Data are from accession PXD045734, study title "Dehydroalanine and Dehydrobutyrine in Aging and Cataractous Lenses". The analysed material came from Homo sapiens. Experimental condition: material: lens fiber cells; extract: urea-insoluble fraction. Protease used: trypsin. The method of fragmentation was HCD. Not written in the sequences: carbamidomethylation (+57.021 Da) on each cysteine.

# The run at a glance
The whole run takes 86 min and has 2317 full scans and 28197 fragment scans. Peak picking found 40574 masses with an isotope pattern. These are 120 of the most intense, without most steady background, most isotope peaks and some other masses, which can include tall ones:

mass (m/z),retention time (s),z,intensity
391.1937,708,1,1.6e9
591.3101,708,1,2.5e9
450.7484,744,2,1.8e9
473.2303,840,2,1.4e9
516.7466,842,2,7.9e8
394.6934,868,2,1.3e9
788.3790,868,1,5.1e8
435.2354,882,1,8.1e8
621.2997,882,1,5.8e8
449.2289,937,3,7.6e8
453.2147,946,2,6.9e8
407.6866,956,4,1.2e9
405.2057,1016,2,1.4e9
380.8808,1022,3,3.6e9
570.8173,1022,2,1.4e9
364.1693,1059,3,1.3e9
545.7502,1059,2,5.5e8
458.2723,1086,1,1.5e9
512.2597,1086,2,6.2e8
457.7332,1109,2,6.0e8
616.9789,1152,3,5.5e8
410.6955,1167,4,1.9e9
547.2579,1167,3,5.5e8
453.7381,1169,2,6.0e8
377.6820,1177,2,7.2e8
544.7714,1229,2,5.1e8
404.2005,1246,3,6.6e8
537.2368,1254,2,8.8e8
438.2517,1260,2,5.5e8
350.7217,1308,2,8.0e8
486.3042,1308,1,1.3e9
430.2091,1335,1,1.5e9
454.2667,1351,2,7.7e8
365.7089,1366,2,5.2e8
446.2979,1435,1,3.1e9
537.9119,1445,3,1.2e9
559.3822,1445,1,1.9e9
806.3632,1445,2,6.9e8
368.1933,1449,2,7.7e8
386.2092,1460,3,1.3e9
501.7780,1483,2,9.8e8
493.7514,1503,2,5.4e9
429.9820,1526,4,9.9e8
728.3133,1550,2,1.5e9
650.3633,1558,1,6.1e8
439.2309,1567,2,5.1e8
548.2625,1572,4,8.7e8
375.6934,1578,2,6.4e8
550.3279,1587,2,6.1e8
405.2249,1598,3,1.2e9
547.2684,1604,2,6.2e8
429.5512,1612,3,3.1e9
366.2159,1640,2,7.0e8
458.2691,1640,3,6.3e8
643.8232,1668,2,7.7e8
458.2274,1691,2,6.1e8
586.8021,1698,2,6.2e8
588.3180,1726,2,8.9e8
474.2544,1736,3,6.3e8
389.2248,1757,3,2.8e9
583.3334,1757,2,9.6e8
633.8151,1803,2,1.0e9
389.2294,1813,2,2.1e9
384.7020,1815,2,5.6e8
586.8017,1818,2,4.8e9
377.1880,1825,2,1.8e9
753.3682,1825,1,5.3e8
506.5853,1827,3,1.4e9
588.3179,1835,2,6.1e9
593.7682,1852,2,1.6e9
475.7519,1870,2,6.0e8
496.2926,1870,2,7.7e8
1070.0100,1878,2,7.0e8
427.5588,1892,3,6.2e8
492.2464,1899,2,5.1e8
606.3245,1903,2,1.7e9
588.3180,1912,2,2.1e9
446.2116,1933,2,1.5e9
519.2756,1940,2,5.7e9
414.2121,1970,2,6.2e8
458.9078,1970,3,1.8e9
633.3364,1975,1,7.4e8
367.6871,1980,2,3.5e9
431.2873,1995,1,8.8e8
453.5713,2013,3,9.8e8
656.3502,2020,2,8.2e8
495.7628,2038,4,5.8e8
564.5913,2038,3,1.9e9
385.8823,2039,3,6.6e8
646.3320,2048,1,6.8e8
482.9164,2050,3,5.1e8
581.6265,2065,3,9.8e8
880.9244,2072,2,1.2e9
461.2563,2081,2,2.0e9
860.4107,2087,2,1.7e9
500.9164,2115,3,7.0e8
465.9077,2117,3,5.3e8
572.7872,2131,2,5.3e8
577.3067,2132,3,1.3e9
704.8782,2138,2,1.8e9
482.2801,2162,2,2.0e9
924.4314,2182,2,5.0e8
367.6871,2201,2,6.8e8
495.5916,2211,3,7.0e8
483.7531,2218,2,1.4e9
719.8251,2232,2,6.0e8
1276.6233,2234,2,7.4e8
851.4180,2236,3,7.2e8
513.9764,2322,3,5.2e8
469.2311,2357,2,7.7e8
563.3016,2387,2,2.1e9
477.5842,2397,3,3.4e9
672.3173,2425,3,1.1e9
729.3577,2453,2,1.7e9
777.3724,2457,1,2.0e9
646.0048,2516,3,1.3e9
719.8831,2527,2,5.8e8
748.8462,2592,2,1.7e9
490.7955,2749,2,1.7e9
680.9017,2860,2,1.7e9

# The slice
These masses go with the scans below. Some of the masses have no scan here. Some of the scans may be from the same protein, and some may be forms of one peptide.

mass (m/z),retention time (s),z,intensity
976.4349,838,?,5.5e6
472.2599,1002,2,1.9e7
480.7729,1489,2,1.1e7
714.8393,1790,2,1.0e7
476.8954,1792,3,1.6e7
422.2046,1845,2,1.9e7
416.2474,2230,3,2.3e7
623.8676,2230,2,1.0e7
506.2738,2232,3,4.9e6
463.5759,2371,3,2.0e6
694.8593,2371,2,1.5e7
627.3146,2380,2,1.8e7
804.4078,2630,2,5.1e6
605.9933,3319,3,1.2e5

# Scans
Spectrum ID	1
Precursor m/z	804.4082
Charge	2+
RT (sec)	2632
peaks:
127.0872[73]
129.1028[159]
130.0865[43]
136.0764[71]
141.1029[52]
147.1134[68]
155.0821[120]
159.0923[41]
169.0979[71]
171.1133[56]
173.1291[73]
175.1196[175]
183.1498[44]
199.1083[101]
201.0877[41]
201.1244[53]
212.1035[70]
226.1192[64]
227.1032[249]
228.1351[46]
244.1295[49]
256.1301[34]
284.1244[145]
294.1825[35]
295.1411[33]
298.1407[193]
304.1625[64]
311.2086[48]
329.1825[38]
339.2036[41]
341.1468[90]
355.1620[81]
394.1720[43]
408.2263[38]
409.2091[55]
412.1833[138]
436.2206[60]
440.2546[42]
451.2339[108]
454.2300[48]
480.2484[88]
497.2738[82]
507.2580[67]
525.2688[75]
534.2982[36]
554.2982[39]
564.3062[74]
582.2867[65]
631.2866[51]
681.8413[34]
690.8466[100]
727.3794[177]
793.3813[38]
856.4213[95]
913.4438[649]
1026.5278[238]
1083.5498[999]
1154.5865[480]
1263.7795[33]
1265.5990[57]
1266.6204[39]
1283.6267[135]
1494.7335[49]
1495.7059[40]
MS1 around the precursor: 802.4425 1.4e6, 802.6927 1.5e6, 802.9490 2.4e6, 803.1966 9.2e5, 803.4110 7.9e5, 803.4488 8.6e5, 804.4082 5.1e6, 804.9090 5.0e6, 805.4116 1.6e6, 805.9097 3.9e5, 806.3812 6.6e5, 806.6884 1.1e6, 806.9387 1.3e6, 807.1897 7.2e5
Sequence: LGGPEAGLGEYLFER (prob. 0.99)
Source protein: Ferritin light chain (FTL, P02792)
Marked peaks: 127.09 -> int(GP-CO) | 136.08 -> immonium Y | 155.08 -> int(GP) | 171.11 -> b2 | 175.12 -> y1 | 199.11 -> int(PE-CO) | 201.09 -> int(EA) | 212.10 -> int(GGP) | 227.10 -> int(PE) | 228.14 -> b3 | 284.12 -> int(GPE) | 298.14 -> int(PEA) | 304.16 -> y2 | 341.15 -> int(GGPE) | 355.16 -> int(GPEA) | 436.22 -> b5-H2O | 451.23 -> y3 | 454.23 -> b5 | 497.27 -> a6 | 507.26 -> b6-H2O | 525.27 -> b6 | 554.30 -> a7 | 582.29 -> b7 | 681.84 -> y12-H2O++ | 690.85 -> y12++ | 727.38 -> y5 | 856.42 -> y6 | 913.44 -> y7 | 1026.53 -> y8 | 1083.55 -> y9 | 1154.59 -> y10 | 1283.63 -> y11 | 1494.73 -> y14

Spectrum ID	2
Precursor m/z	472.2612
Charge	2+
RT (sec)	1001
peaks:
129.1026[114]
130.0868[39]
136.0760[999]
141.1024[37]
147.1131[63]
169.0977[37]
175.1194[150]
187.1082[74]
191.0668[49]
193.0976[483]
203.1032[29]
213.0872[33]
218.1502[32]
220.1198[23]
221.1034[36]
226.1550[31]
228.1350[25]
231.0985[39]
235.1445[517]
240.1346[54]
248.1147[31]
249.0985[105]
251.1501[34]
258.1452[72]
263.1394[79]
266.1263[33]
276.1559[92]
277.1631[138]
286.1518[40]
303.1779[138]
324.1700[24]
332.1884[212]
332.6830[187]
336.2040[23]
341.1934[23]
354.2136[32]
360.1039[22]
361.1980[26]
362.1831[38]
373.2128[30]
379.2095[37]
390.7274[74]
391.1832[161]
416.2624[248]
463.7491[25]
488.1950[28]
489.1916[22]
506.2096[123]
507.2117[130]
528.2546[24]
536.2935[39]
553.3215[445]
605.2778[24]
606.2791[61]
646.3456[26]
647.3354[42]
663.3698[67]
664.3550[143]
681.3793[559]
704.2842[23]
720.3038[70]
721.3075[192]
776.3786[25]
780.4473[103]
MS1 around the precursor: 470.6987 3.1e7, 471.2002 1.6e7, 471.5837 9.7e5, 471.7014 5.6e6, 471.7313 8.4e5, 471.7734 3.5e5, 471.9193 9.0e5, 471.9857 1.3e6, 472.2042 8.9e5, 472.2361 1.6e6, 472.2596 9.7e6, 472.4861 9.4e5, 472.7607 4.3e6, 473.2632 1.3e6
Sequence: YVQHLQR (prob. 0.99)
Source protein: Phosphatidylinositol 4-phosphate 5-kinase-like protein 1 (PIP5KL1, Q5T9C9)
Marked peaks: 136.08 -> immonium Y | 175.12 -> y1 | 228.14 -> int(VQ) | 235.14 -> a2 | 251.15 -> int(HL) | 263.14 -> b2 | 266.13 -> int(QH) | 277.16 -> y4++ | 286.15 -> y2-NH3 | 303.18 -> y2 | 332.68 -> y5-NH3++ | 341.19 -> y5++ | 379.21 -> int(QHL) | 390.73 -> y6++ | 416.26 -> y3 | 463.75 -> prec-NH3++ | 528.25 -> b4 | 536.29 -> y4-NH3 | 553.32 -> y4 | 664.36 -> y5-NH3 | 681.38 -> y5 | 780.45 -> y6

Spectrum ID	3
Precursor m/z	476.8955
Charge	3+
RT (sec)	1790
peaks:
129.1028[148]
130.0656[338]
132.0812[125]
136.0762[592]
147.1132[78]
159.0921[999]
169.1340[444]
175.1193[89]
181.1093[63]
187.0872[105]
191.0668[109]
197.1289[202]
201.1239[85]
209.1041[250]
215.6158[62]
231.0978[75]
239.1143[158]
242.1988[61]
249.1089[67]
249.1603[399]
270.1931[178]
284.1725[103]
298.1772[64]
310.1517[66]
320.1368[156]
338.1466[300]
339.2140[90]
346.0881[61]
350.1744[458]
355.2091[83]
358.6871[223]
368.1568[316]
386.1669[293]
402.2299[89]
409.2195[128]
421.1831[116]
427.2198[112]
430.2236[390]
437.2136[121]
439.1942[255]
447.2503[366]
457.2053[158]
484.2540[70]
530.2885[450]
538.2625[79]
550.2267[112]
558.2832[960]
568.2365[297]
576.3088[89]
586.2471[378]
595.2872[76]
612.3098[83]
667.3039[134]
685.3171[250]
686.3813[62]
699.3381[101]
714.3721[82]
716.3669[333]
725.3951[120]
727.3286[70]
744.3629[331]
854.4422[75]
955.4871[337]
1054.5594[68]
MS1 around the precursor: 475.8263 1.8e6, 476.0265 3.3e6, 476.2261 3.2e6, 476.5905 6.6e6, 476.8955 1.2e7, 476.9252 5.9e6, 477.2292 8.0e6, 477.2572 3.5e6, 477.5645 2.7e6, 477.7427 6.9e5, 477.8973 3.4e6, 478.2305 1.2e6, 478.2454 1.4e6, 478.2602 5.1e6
Sequence: RLCQWVEAHTE (prob. 0.99)
Source protein: Phosphatidylinositol 4-phosphate 5-kinase-like protein 1 (PIP5KL1, Q5T9C9)
Marked peaks: 159.09 -> immonium W | 181.11 -> int(AH-CO) | 209.10 -> int(AH) | 215.62 -> b3++ | 231.10 -> y2-H2O | 239.11 -> int(HT) | 242.20 -> a2 | 249.11 -> y2 | 270.19 -> b2 | 310.15 -> int(AHT) | 320.14 -> int(EAH-H2O) | 338.15 -> int(EAH) | 368.16 -> y3-H2O | 386.17 -> y3 | 402.23 -> a3 | 430.22 -> b3 | 437.21 -> int(VEAH) | 439.19 -> y4-H2O | 457.21 -> y4 | 530.29 -> a4 | 558.28 -> b4 | 568.24 -> y5-H2O | 586.25 -> y5 | 667.30 -> y6-H2O | 685.32 -> y6 | 716.37 -> a5 | 744.36 -> b5
Likely interfering peptide: IYPVTEIQEAHK/3 at m/z 476.59, with 147.11 -> y1 | 284.17 -> y2 | 355.21 -> y3 | 484.25 -> y4 | 612.31 -> y5 | 725.40 -> y6 | 854.44 -> y7 | 955.49 -> y8 | 1054.56 -> y9

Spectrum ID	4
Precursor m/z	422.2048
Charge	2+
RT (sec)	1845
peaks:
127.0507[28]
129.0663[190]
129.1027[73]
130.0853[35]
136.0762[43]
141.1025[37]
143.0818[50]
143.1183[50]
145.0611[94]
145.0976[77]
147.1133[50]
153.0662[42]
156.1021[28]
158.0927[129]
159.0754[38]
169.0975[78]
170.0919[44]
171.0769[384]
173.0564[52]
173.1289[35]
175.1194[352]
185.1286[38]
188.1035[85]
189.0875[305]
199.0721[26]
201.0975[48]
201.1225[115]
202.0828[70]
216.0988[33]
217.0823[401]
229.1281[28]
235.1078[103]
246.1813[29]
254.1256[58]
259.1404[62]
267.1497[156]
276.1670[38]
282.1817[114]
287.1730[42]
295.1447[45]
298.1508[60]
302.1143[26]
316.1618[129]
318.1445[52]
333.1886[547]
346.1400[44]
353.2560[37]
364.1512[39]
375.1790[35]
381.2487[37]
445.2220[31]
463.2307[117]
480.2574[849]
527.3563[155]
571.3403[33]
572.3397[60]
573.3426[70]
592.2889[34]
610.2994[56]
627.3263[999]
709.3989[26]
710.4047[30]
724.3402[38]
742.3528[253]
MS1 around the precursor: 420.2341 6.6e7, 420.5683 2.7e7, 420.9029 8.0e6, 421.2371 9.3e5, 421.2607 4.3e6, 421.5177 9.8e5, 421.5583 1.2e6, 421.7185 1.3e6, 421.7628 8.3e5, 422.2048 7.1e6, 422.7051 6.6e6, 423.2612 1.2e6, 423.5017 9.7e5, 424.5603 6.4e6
Sequence: TN(deam)FFGTR (prob. 0.99)
Source protein: Carbonyl reductase [NADPH] 1 (CBR1, P16152)
Marked peaks: 158.09 -> y1-NH3 | 159.08 -> int(GT) | 175.12 -> y1 | 189.09 -> a2 | 199.07 -> b2-H2O | 217.08 -> b2 | 259.14 -> y2-NH3 | 267.15 -> int(FF-CO) | 276.17 -> y2 | 295.14 -> int(FF) | 316.16 -> y3-NH3 | 333.19 -> y3 | 346.14 -> b3-H2O | 364.15 -> b3 | 463.23 -> y4-NH3 | 480.26 -> y4 | 610.30 -> y5-NH3 | 627.33 -> y5 | 724.34 -> y6-H2O | 742.35 -> y6

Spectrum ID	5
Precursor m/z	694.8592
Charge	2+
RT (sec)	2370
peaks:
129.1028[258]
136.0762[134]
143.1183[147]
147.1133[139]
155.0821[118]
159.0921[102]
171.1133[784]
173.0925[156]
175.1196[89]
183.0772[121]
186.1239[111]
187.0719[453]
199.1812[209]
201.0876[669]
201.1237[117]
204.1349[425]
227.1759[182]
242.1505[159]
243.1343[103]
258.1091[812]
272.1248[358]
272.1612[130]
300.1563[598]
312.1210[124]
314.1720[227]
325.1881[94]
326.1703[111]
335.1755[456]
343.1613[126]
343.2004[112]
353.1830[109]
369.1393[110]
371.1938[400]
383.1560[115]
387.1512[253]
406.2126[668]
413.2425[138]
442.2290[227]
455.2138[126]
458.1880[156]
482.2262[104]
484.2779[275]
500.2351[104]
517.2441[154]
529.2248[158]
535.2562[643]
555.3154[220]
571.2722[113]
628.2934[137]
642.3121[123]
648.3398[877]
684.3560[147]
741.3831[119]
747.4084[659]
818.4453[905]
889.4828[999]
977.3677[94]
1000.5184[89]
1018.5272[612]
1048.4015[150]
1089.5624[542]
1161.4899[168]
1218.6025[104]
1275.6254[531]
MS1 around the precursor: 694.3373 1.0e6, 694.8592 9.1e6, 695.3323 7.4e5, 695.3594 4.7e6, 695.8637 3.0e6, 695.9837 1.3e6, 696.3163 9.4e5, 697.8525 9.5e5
Sequence: IGEAEAAVIEAMGK (prob. 0.99)
Source protein: Flotillin-2 (FLOT2, Q14254)
Marked peaks: 129.10 -> y1-H2O | 143.12 -> a2 | 147.11 -> y1 | 171.11 -> b2 | 173.09 -> int(EA-CO) | 183.08 -> int(EA-H2O) | 186.12 -> y2-H2O | 187.07 -> int(GE) | 201.09 -> int(EA) | 204.13 -> y2 | 242.15 -> int(AAV) | 243.13 -> int(IE) | 258.11 -> int(GEA) | 272.12 -> int(AEA) | 272.16 -> a3 | 300.16 -> b3 | 314.17 -> int(IEA) | 335.18 -> y3 | 343.16 -> int(AEAA) | 343.20 -> a4 | 353.18 -> b4-H2O | 371.19 -> b4 | 387.15 -> int(GEAE) | 406.21 -> y4 | 413.24 -> int(AVIE) | 482.23 -> b5-H2O | 500.24 -> b5 | 517.24 -> y5-H2O | 535.26 -> y5 | 571.27 -> b6 | 642.31 -> b7 | 648.34 -> y6 | 741.38 -> b8 | 747.41 -> y7 | 818.45 -> y8 | 889.48 -> y9 | 1000.52 -> y10-H2O | 1018.53 -> y10 | 1089.56 -> y11 | 1218.60 -> y12 | 1275.63 -> y13

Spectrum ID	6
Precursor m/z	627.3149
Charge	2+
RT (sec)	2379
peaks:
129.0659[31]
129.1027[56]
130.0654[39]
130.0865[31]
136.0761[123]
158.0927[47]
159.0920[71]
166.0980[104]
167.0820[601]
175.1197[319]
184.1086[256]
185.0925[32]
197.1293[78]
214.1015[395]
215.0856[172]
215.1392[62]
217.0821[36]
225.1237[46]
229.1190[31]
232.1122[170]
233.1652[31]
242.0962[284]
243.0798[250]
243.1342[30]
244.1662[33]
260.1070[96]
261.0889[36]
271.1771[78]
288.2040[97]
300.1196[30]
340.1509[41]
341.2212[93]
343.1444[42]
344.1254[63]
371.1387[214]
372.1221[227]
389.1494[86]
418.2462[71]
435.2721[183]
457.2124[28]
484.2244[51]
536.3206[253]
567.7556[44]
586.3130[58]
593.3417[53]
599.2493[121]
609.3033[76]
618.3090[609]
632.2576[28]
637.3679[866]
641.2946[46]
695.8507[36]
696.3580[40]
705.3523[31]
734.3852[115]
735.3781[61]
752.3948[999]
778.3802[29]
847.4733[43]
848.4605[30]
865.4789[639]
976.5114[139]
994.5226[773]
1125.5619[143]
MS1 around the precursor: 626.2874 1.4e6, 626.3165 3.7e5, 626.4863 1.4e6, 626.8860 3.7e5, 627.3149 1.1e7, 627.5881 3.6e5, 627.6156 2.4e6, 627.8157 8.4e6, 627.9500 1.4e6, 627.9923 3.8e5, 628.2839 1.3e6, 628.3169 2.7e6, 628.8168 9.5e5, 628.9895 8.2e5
Sequence: QMELDTTFLR (prob. 0.99)
Source protein: Phosphatidylinositol 4-phosphate 5-kinase-like protein 1 (PIP5KL1, Q5T9C9)
Marked peaks: 158.09 -> y1-NH3 | 175.12 -> y1 | 215.14 -> int(EL-CO) | 217.08 -> int(DT) | 225.12 -> int(EL-H2O) | 229.12 -> int(LD) | 232.11 -> a2 | 242.10 -> b2-H2O | 243.08 -> b2-NH3 | 243.13 -> int(EL) | 260.11 -> b2 | 261.09 -> int(ME) | 271.18 -> y2-NH3 | 288.20 -> y2 | 371.14 -> b3-H2O | 372.12 -> b3-NH3 | 389.15 -> b3 | 418.25 -> y3-NH3 | 435.27 -> y3 | 484.22 -> b4-H2O | 536.32 -> y4 | 599.25 -> b5-H2O | 618.31 -> prec-H2O++ | 637.37 -> y5 | 734.39 -> y6-H2O | 752.39 -> y6 | 847.47 -> y7-H2O | 848.46 -> y7-NH3 | 865.48 -> y7 | 976.51 -> y8-H2O | 994.52 -> y8 | 1125.56 -> y9

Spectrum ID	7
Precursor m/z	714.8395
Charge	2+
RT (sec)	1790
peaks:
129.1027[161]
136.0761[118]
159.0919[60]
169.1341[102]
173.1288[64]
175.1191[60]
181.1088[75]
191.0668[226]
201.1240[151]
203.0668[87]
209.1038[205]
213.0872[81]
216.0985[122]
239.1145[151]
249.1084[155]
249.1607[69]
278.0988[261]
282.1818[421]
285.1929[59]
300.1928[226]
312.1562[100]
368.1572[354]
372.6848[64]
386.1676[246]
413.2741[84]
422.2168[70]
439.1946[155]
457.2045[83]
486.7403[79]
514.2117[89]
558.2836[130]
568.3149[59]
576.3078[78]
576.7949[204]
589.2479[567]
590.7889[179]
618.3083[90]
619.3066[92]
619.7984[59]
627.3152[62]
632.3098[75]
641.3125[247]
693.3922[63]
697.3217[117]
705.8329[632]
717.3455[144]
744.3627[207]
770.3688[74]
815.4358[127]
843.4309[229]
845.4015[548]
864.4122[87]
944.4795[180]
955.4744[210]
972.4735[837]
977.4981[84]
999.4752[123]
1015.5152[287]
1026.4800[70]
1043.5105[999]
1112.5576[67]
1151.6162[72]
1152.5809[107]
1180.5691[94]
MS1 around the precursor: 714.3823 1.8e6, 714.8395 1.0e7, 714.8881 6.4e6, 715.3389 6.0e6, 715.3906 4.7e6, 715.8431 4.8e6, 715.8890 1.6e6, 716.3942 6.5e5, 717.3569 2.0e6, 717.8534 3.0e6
The same neutral mass as scan 3, at another charge and at about the same time. The peaks in common include scan 3's b4, b5, y2, y3 and y4.
Sequence: RLCQWVEAHTE (prob. 0.99)
Source protein: Phosphatidylinositol 4-phosphate 5-kinase-like protein 1 (PIP5KL1, Q5T9C9)
Marked peaks: 159.09 -> immonium W | 181.11 -> int(AH-CO) | 209.10 -> int(AH) | 239.11 -> int(HT) | 249.11 -> y2 | 368.16 -> y3-H2O | 372.68 -> b5++ | 386.17 -> y3 | 422.22 -> b6++ | 439.19 -> y4-H2O | 457.20 -> y4 | 486.74 -> b7++ | 558.28 -> b4 | 590.79 -> b9++ | 632.31 -> b10-H2O++ | 641.31 -> b10++ | 705.83 -> prec-H2O++ | 744.36 -> b5 | 815.44 -> a6 | 843.43 -> b6 | 944.48 -> a7 | 972.47 -> b7 | 1015.52 -> a8 | 1026.48 -> b8-NH3 | 1043.51 -> b8 | 1152.58 -> a9 | 1180.57 -> b9

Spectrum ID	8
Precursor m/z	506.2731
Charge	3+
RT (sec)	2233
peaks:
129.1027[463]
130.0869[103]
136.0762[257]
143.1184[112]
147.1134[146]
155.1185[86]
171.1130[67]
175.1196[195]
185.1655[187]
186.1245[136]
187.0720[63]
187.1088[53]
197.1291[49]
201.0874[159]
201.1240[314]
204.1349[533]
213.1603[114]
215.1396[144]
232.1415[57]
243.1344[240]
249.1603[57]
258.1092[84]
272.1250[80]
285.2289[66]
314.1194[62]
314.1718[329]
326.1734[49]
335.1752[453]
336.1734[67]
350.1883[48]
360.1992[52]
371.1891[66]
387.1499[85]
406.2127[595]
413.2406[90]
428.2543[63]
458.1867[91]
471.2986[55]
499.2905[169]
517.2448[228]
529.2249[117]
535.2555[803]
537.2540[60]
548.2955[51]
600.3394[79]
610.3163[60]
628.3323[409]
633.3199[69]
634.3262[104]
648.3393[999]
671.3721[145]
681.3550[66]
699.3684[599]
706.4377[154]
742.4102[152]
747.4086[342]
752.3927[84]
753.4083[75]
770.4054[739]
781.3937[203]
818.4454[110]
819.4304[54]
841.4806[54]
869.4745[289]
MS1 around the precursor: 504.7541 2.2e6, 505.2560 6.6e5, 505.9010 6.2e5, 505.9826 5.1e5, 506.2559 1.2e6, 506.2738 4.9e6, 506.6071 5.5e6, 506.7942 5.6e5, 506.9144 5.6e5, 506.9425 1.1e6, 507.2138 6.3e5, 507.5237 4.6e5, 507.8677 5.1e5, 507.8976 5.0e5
Relative to scan 5, the neutral mass is about 128.09 Da heavier. Shared peaks include scan 5's y1, y2, y3, y4, y5, y6, y7 and y8. Moved by the same mass: that scan's b3 to 428.25 (b4 here), b4 to 499.29 (b5 here), b5 to 628.33 (b6 here), b6 to 699.37 (b7 here), b7 to 770.41 (b8 here).
Sequence: KIGEAEAAVIEAMGK (prob. 0.99)
Source protein: Flotillin-2 (FLOT2, Q14254)
Marked peaks: 129.10 -> y1-H2O | 130.09 -> y1-NH3 | 143.12 -> int(IG-CO) | 147.11 -> y1 | 171.11 -> int(IG) | 185.17 -> int(VI-CO) | 186.12 -> y2-H2O | 187.07 -> int(GE) | 187.11 -> y2-NH3 | 201.09 -> int(EA) | 204.13 -> y2 | 213.16 -> int(VI) | 215.14 -> int(IE-CO) | 243.13 -> int(IE) | 258.11 -> int(GEA) | 272.13 -> int(AEA) | 314.17 -> int(IEA) | 335.18 -> y3 | 350.19 -> b7++ | 387.15 -> int(GEAE) | 406.21 -> y4 | 413.24 -> int(AVIE) | 428.25 -> b4 | 499.29 -> b5 | 517.24 -> y5-H2O | 535.26 -> y5 | 600.34 -> a6 | 610.32 -> b6-H2O | 628.33 -> b6 | 648.34 -> y6 | 671.37 -> a7 | 681.36 -> b7-H2O | 699.37 -> b7 | 742.41 -> a8 | 747.41 -> y7 | 752.39 -> b8-H2O | 770.41 -> b8 | 818.45 -> y8 | 841.48 -> a9 | 869.47 -> b9

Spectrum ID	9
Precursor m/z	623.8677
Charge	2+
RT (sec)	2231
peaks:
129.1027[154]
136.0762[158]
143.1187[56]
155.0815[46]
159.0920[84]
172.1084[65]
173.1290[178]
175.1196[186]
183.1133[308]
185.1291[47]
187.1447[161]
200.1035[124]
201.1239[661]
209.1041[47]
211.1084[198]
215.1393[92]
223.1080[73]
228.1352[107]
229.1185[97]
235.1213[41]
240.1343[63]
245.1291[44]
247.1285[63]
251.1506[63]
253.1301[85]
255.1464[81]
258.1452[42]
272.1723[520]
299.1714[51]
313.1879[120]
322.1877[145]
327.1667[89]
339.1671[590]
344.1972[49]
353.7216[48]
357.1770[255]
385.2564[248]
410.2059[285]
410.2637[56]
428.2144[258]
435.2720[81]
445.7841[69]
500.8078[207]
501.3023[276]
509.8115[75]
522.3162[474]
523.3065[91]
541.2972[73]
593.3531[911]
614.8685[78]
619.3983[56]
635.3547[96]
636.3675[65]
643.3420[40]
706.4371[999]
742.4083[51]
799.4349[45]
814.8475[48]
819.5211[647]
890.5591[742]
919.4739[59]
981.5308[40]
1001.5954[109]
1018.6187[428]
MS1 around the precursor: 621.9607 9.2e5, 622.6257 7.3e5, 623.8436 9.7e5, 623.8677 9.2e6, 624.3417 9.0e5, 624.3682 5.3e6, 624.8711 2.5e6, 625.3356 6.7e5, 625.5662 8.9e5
Sequence: EVQALLAHLPR (prob. 0.99)
Source protein: Phosphatidylinositol 4-phosphate 5-kinase-like protein 1 (PIP5KL1, Q5T9C9)
Marked peaks: 172.11 -> int(QA-CO) | 175.12 -> y1 | 185.13 -> int(AL) | 200.10 -> int(QA) | 201.12 -> a2 | 209.10 -> int(AH) | 211.11 -> b2-H2O | 228.14 -> int(VQ) | 229.12 -> b2 | 251.15 -> int(HL) | 255.15 -> y2-NH3 | 272.17 -> y2 | 299.17 -> int(VQA) | 313.19 -> int(QAL) | 322.19 -> int(LAH) | 339.17 -> b3-H2O | 353.72 -> y6++ | 357.18 -> b3 | 385.26 -> y3 | 410.21 -> b4-H2O | 410.26 -> y7++ | 428.21 -> b4 | 435.27 -> int(LLAH) | 445.78 -> y8++ | 501.30 -> y9-NH3++ | 509.81 -> y9++ | 522.32 -> y4 | 541.30 -> b5 | 593.35 -> y5 | 614.87 -> prec-H2O++ | 636.37 -> b6-H2O | 706.44 -> y6 | 819.52 -> y7 | 890.56 -> y8 | 1001.60 -> y9-NH3 | 1018.62 -> y9

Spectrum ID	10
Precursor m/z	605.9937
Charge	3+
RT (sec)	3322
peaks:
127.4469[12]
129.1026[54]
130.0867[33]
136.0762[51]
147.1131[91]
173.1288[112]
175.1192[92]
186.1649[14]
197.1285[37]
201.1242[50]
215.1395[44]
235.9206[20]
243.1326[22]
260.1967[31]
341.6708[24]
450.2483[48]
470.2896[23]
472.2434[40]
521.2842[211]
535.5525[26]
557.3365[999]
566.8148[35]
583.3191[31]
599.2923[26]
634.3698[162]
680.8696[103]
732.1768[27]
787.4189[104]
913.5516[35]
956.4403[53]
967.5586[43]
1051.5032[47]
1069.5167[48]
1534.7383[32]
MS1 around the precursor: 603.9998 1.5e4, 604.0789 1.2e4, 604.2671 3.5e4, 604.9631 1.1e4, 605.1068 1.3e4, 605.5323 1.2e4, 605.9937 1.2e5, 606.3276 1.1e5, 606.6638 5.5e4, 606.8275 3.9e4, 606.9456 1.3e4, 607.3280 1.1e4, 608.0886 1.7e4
Sequence: ELNVLDYSLLIAFQR, carrying a sodium ion in place of a proton (+21.982 Da) at an undetermined site (prob. 0.90)
Source protein: Phosphatidylinositol 4-phosphate 5-kinase-like protein 1 (PIP5KL1, Q5T9C9)
Marked peaks: 136.08 -> immonium Y | 175.12 -> y1 | 215.14 -> a2 | 243.13 -> b2 | 450.25 -> y3 | 521.28 -> y4 | 634.37 -> y5 | 680.87 -> y11++ | 787.42 -> y13++ | 956.44 -> b8 | 1051.50 -> b9-H2O | 1069.52 -> b9

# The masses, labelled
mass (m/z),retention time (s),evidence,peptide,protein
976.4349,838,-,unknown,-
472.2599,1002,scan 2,YVQHLQR,PIP5KL1
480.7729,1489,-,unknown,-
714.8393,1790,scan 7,RLCQWVEAHTE,PIP5KL1
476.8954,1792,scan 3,RLCQWVEAHTE,PIP5KL1
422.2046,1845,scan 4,TN(deam)FFGTR,CBR1
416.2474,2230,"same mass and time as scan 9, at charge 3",EVQALLAHLPR,PIP5KL1
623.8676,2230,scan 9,EVQALLAHLPR,PIP5KL1
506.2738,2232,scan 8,KIGEAEAAVIEAMGK,FLOT2
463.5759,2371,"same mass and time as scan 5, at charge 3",IGEAEAAVIEAMGK,FLOT2
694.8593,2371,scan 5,IGEAEAAVIEAMGK,FLOT2
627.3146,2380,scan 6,QMELDTTFLR,PIP5KL1
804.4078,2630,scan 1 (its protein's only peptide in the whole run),LGGPEAGLGEYLFER,FTL (rests on one peptide)
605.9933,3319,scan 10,"ELNVLDYSLLIAFQR and a sodium ion in place of a proton (+21.982 Da), position not fixed by the fragments",PIP5KL1

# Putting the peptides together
- Scans 2, 3, 6, 7, 9 and 10: 5 peptides of Phosphatidylinositol 4-phosphate 5-kinase-like protein 1 (PIP5KL1, Q5T9C9). These scans cover residues 159-176, 264-288 and 384-394 of its 394 residues.
- Scans 5 and 8: 2 peptides of Flotillin-2 (FLOT2, Q14254). These scans cover residues 321-335 of its 428 residues.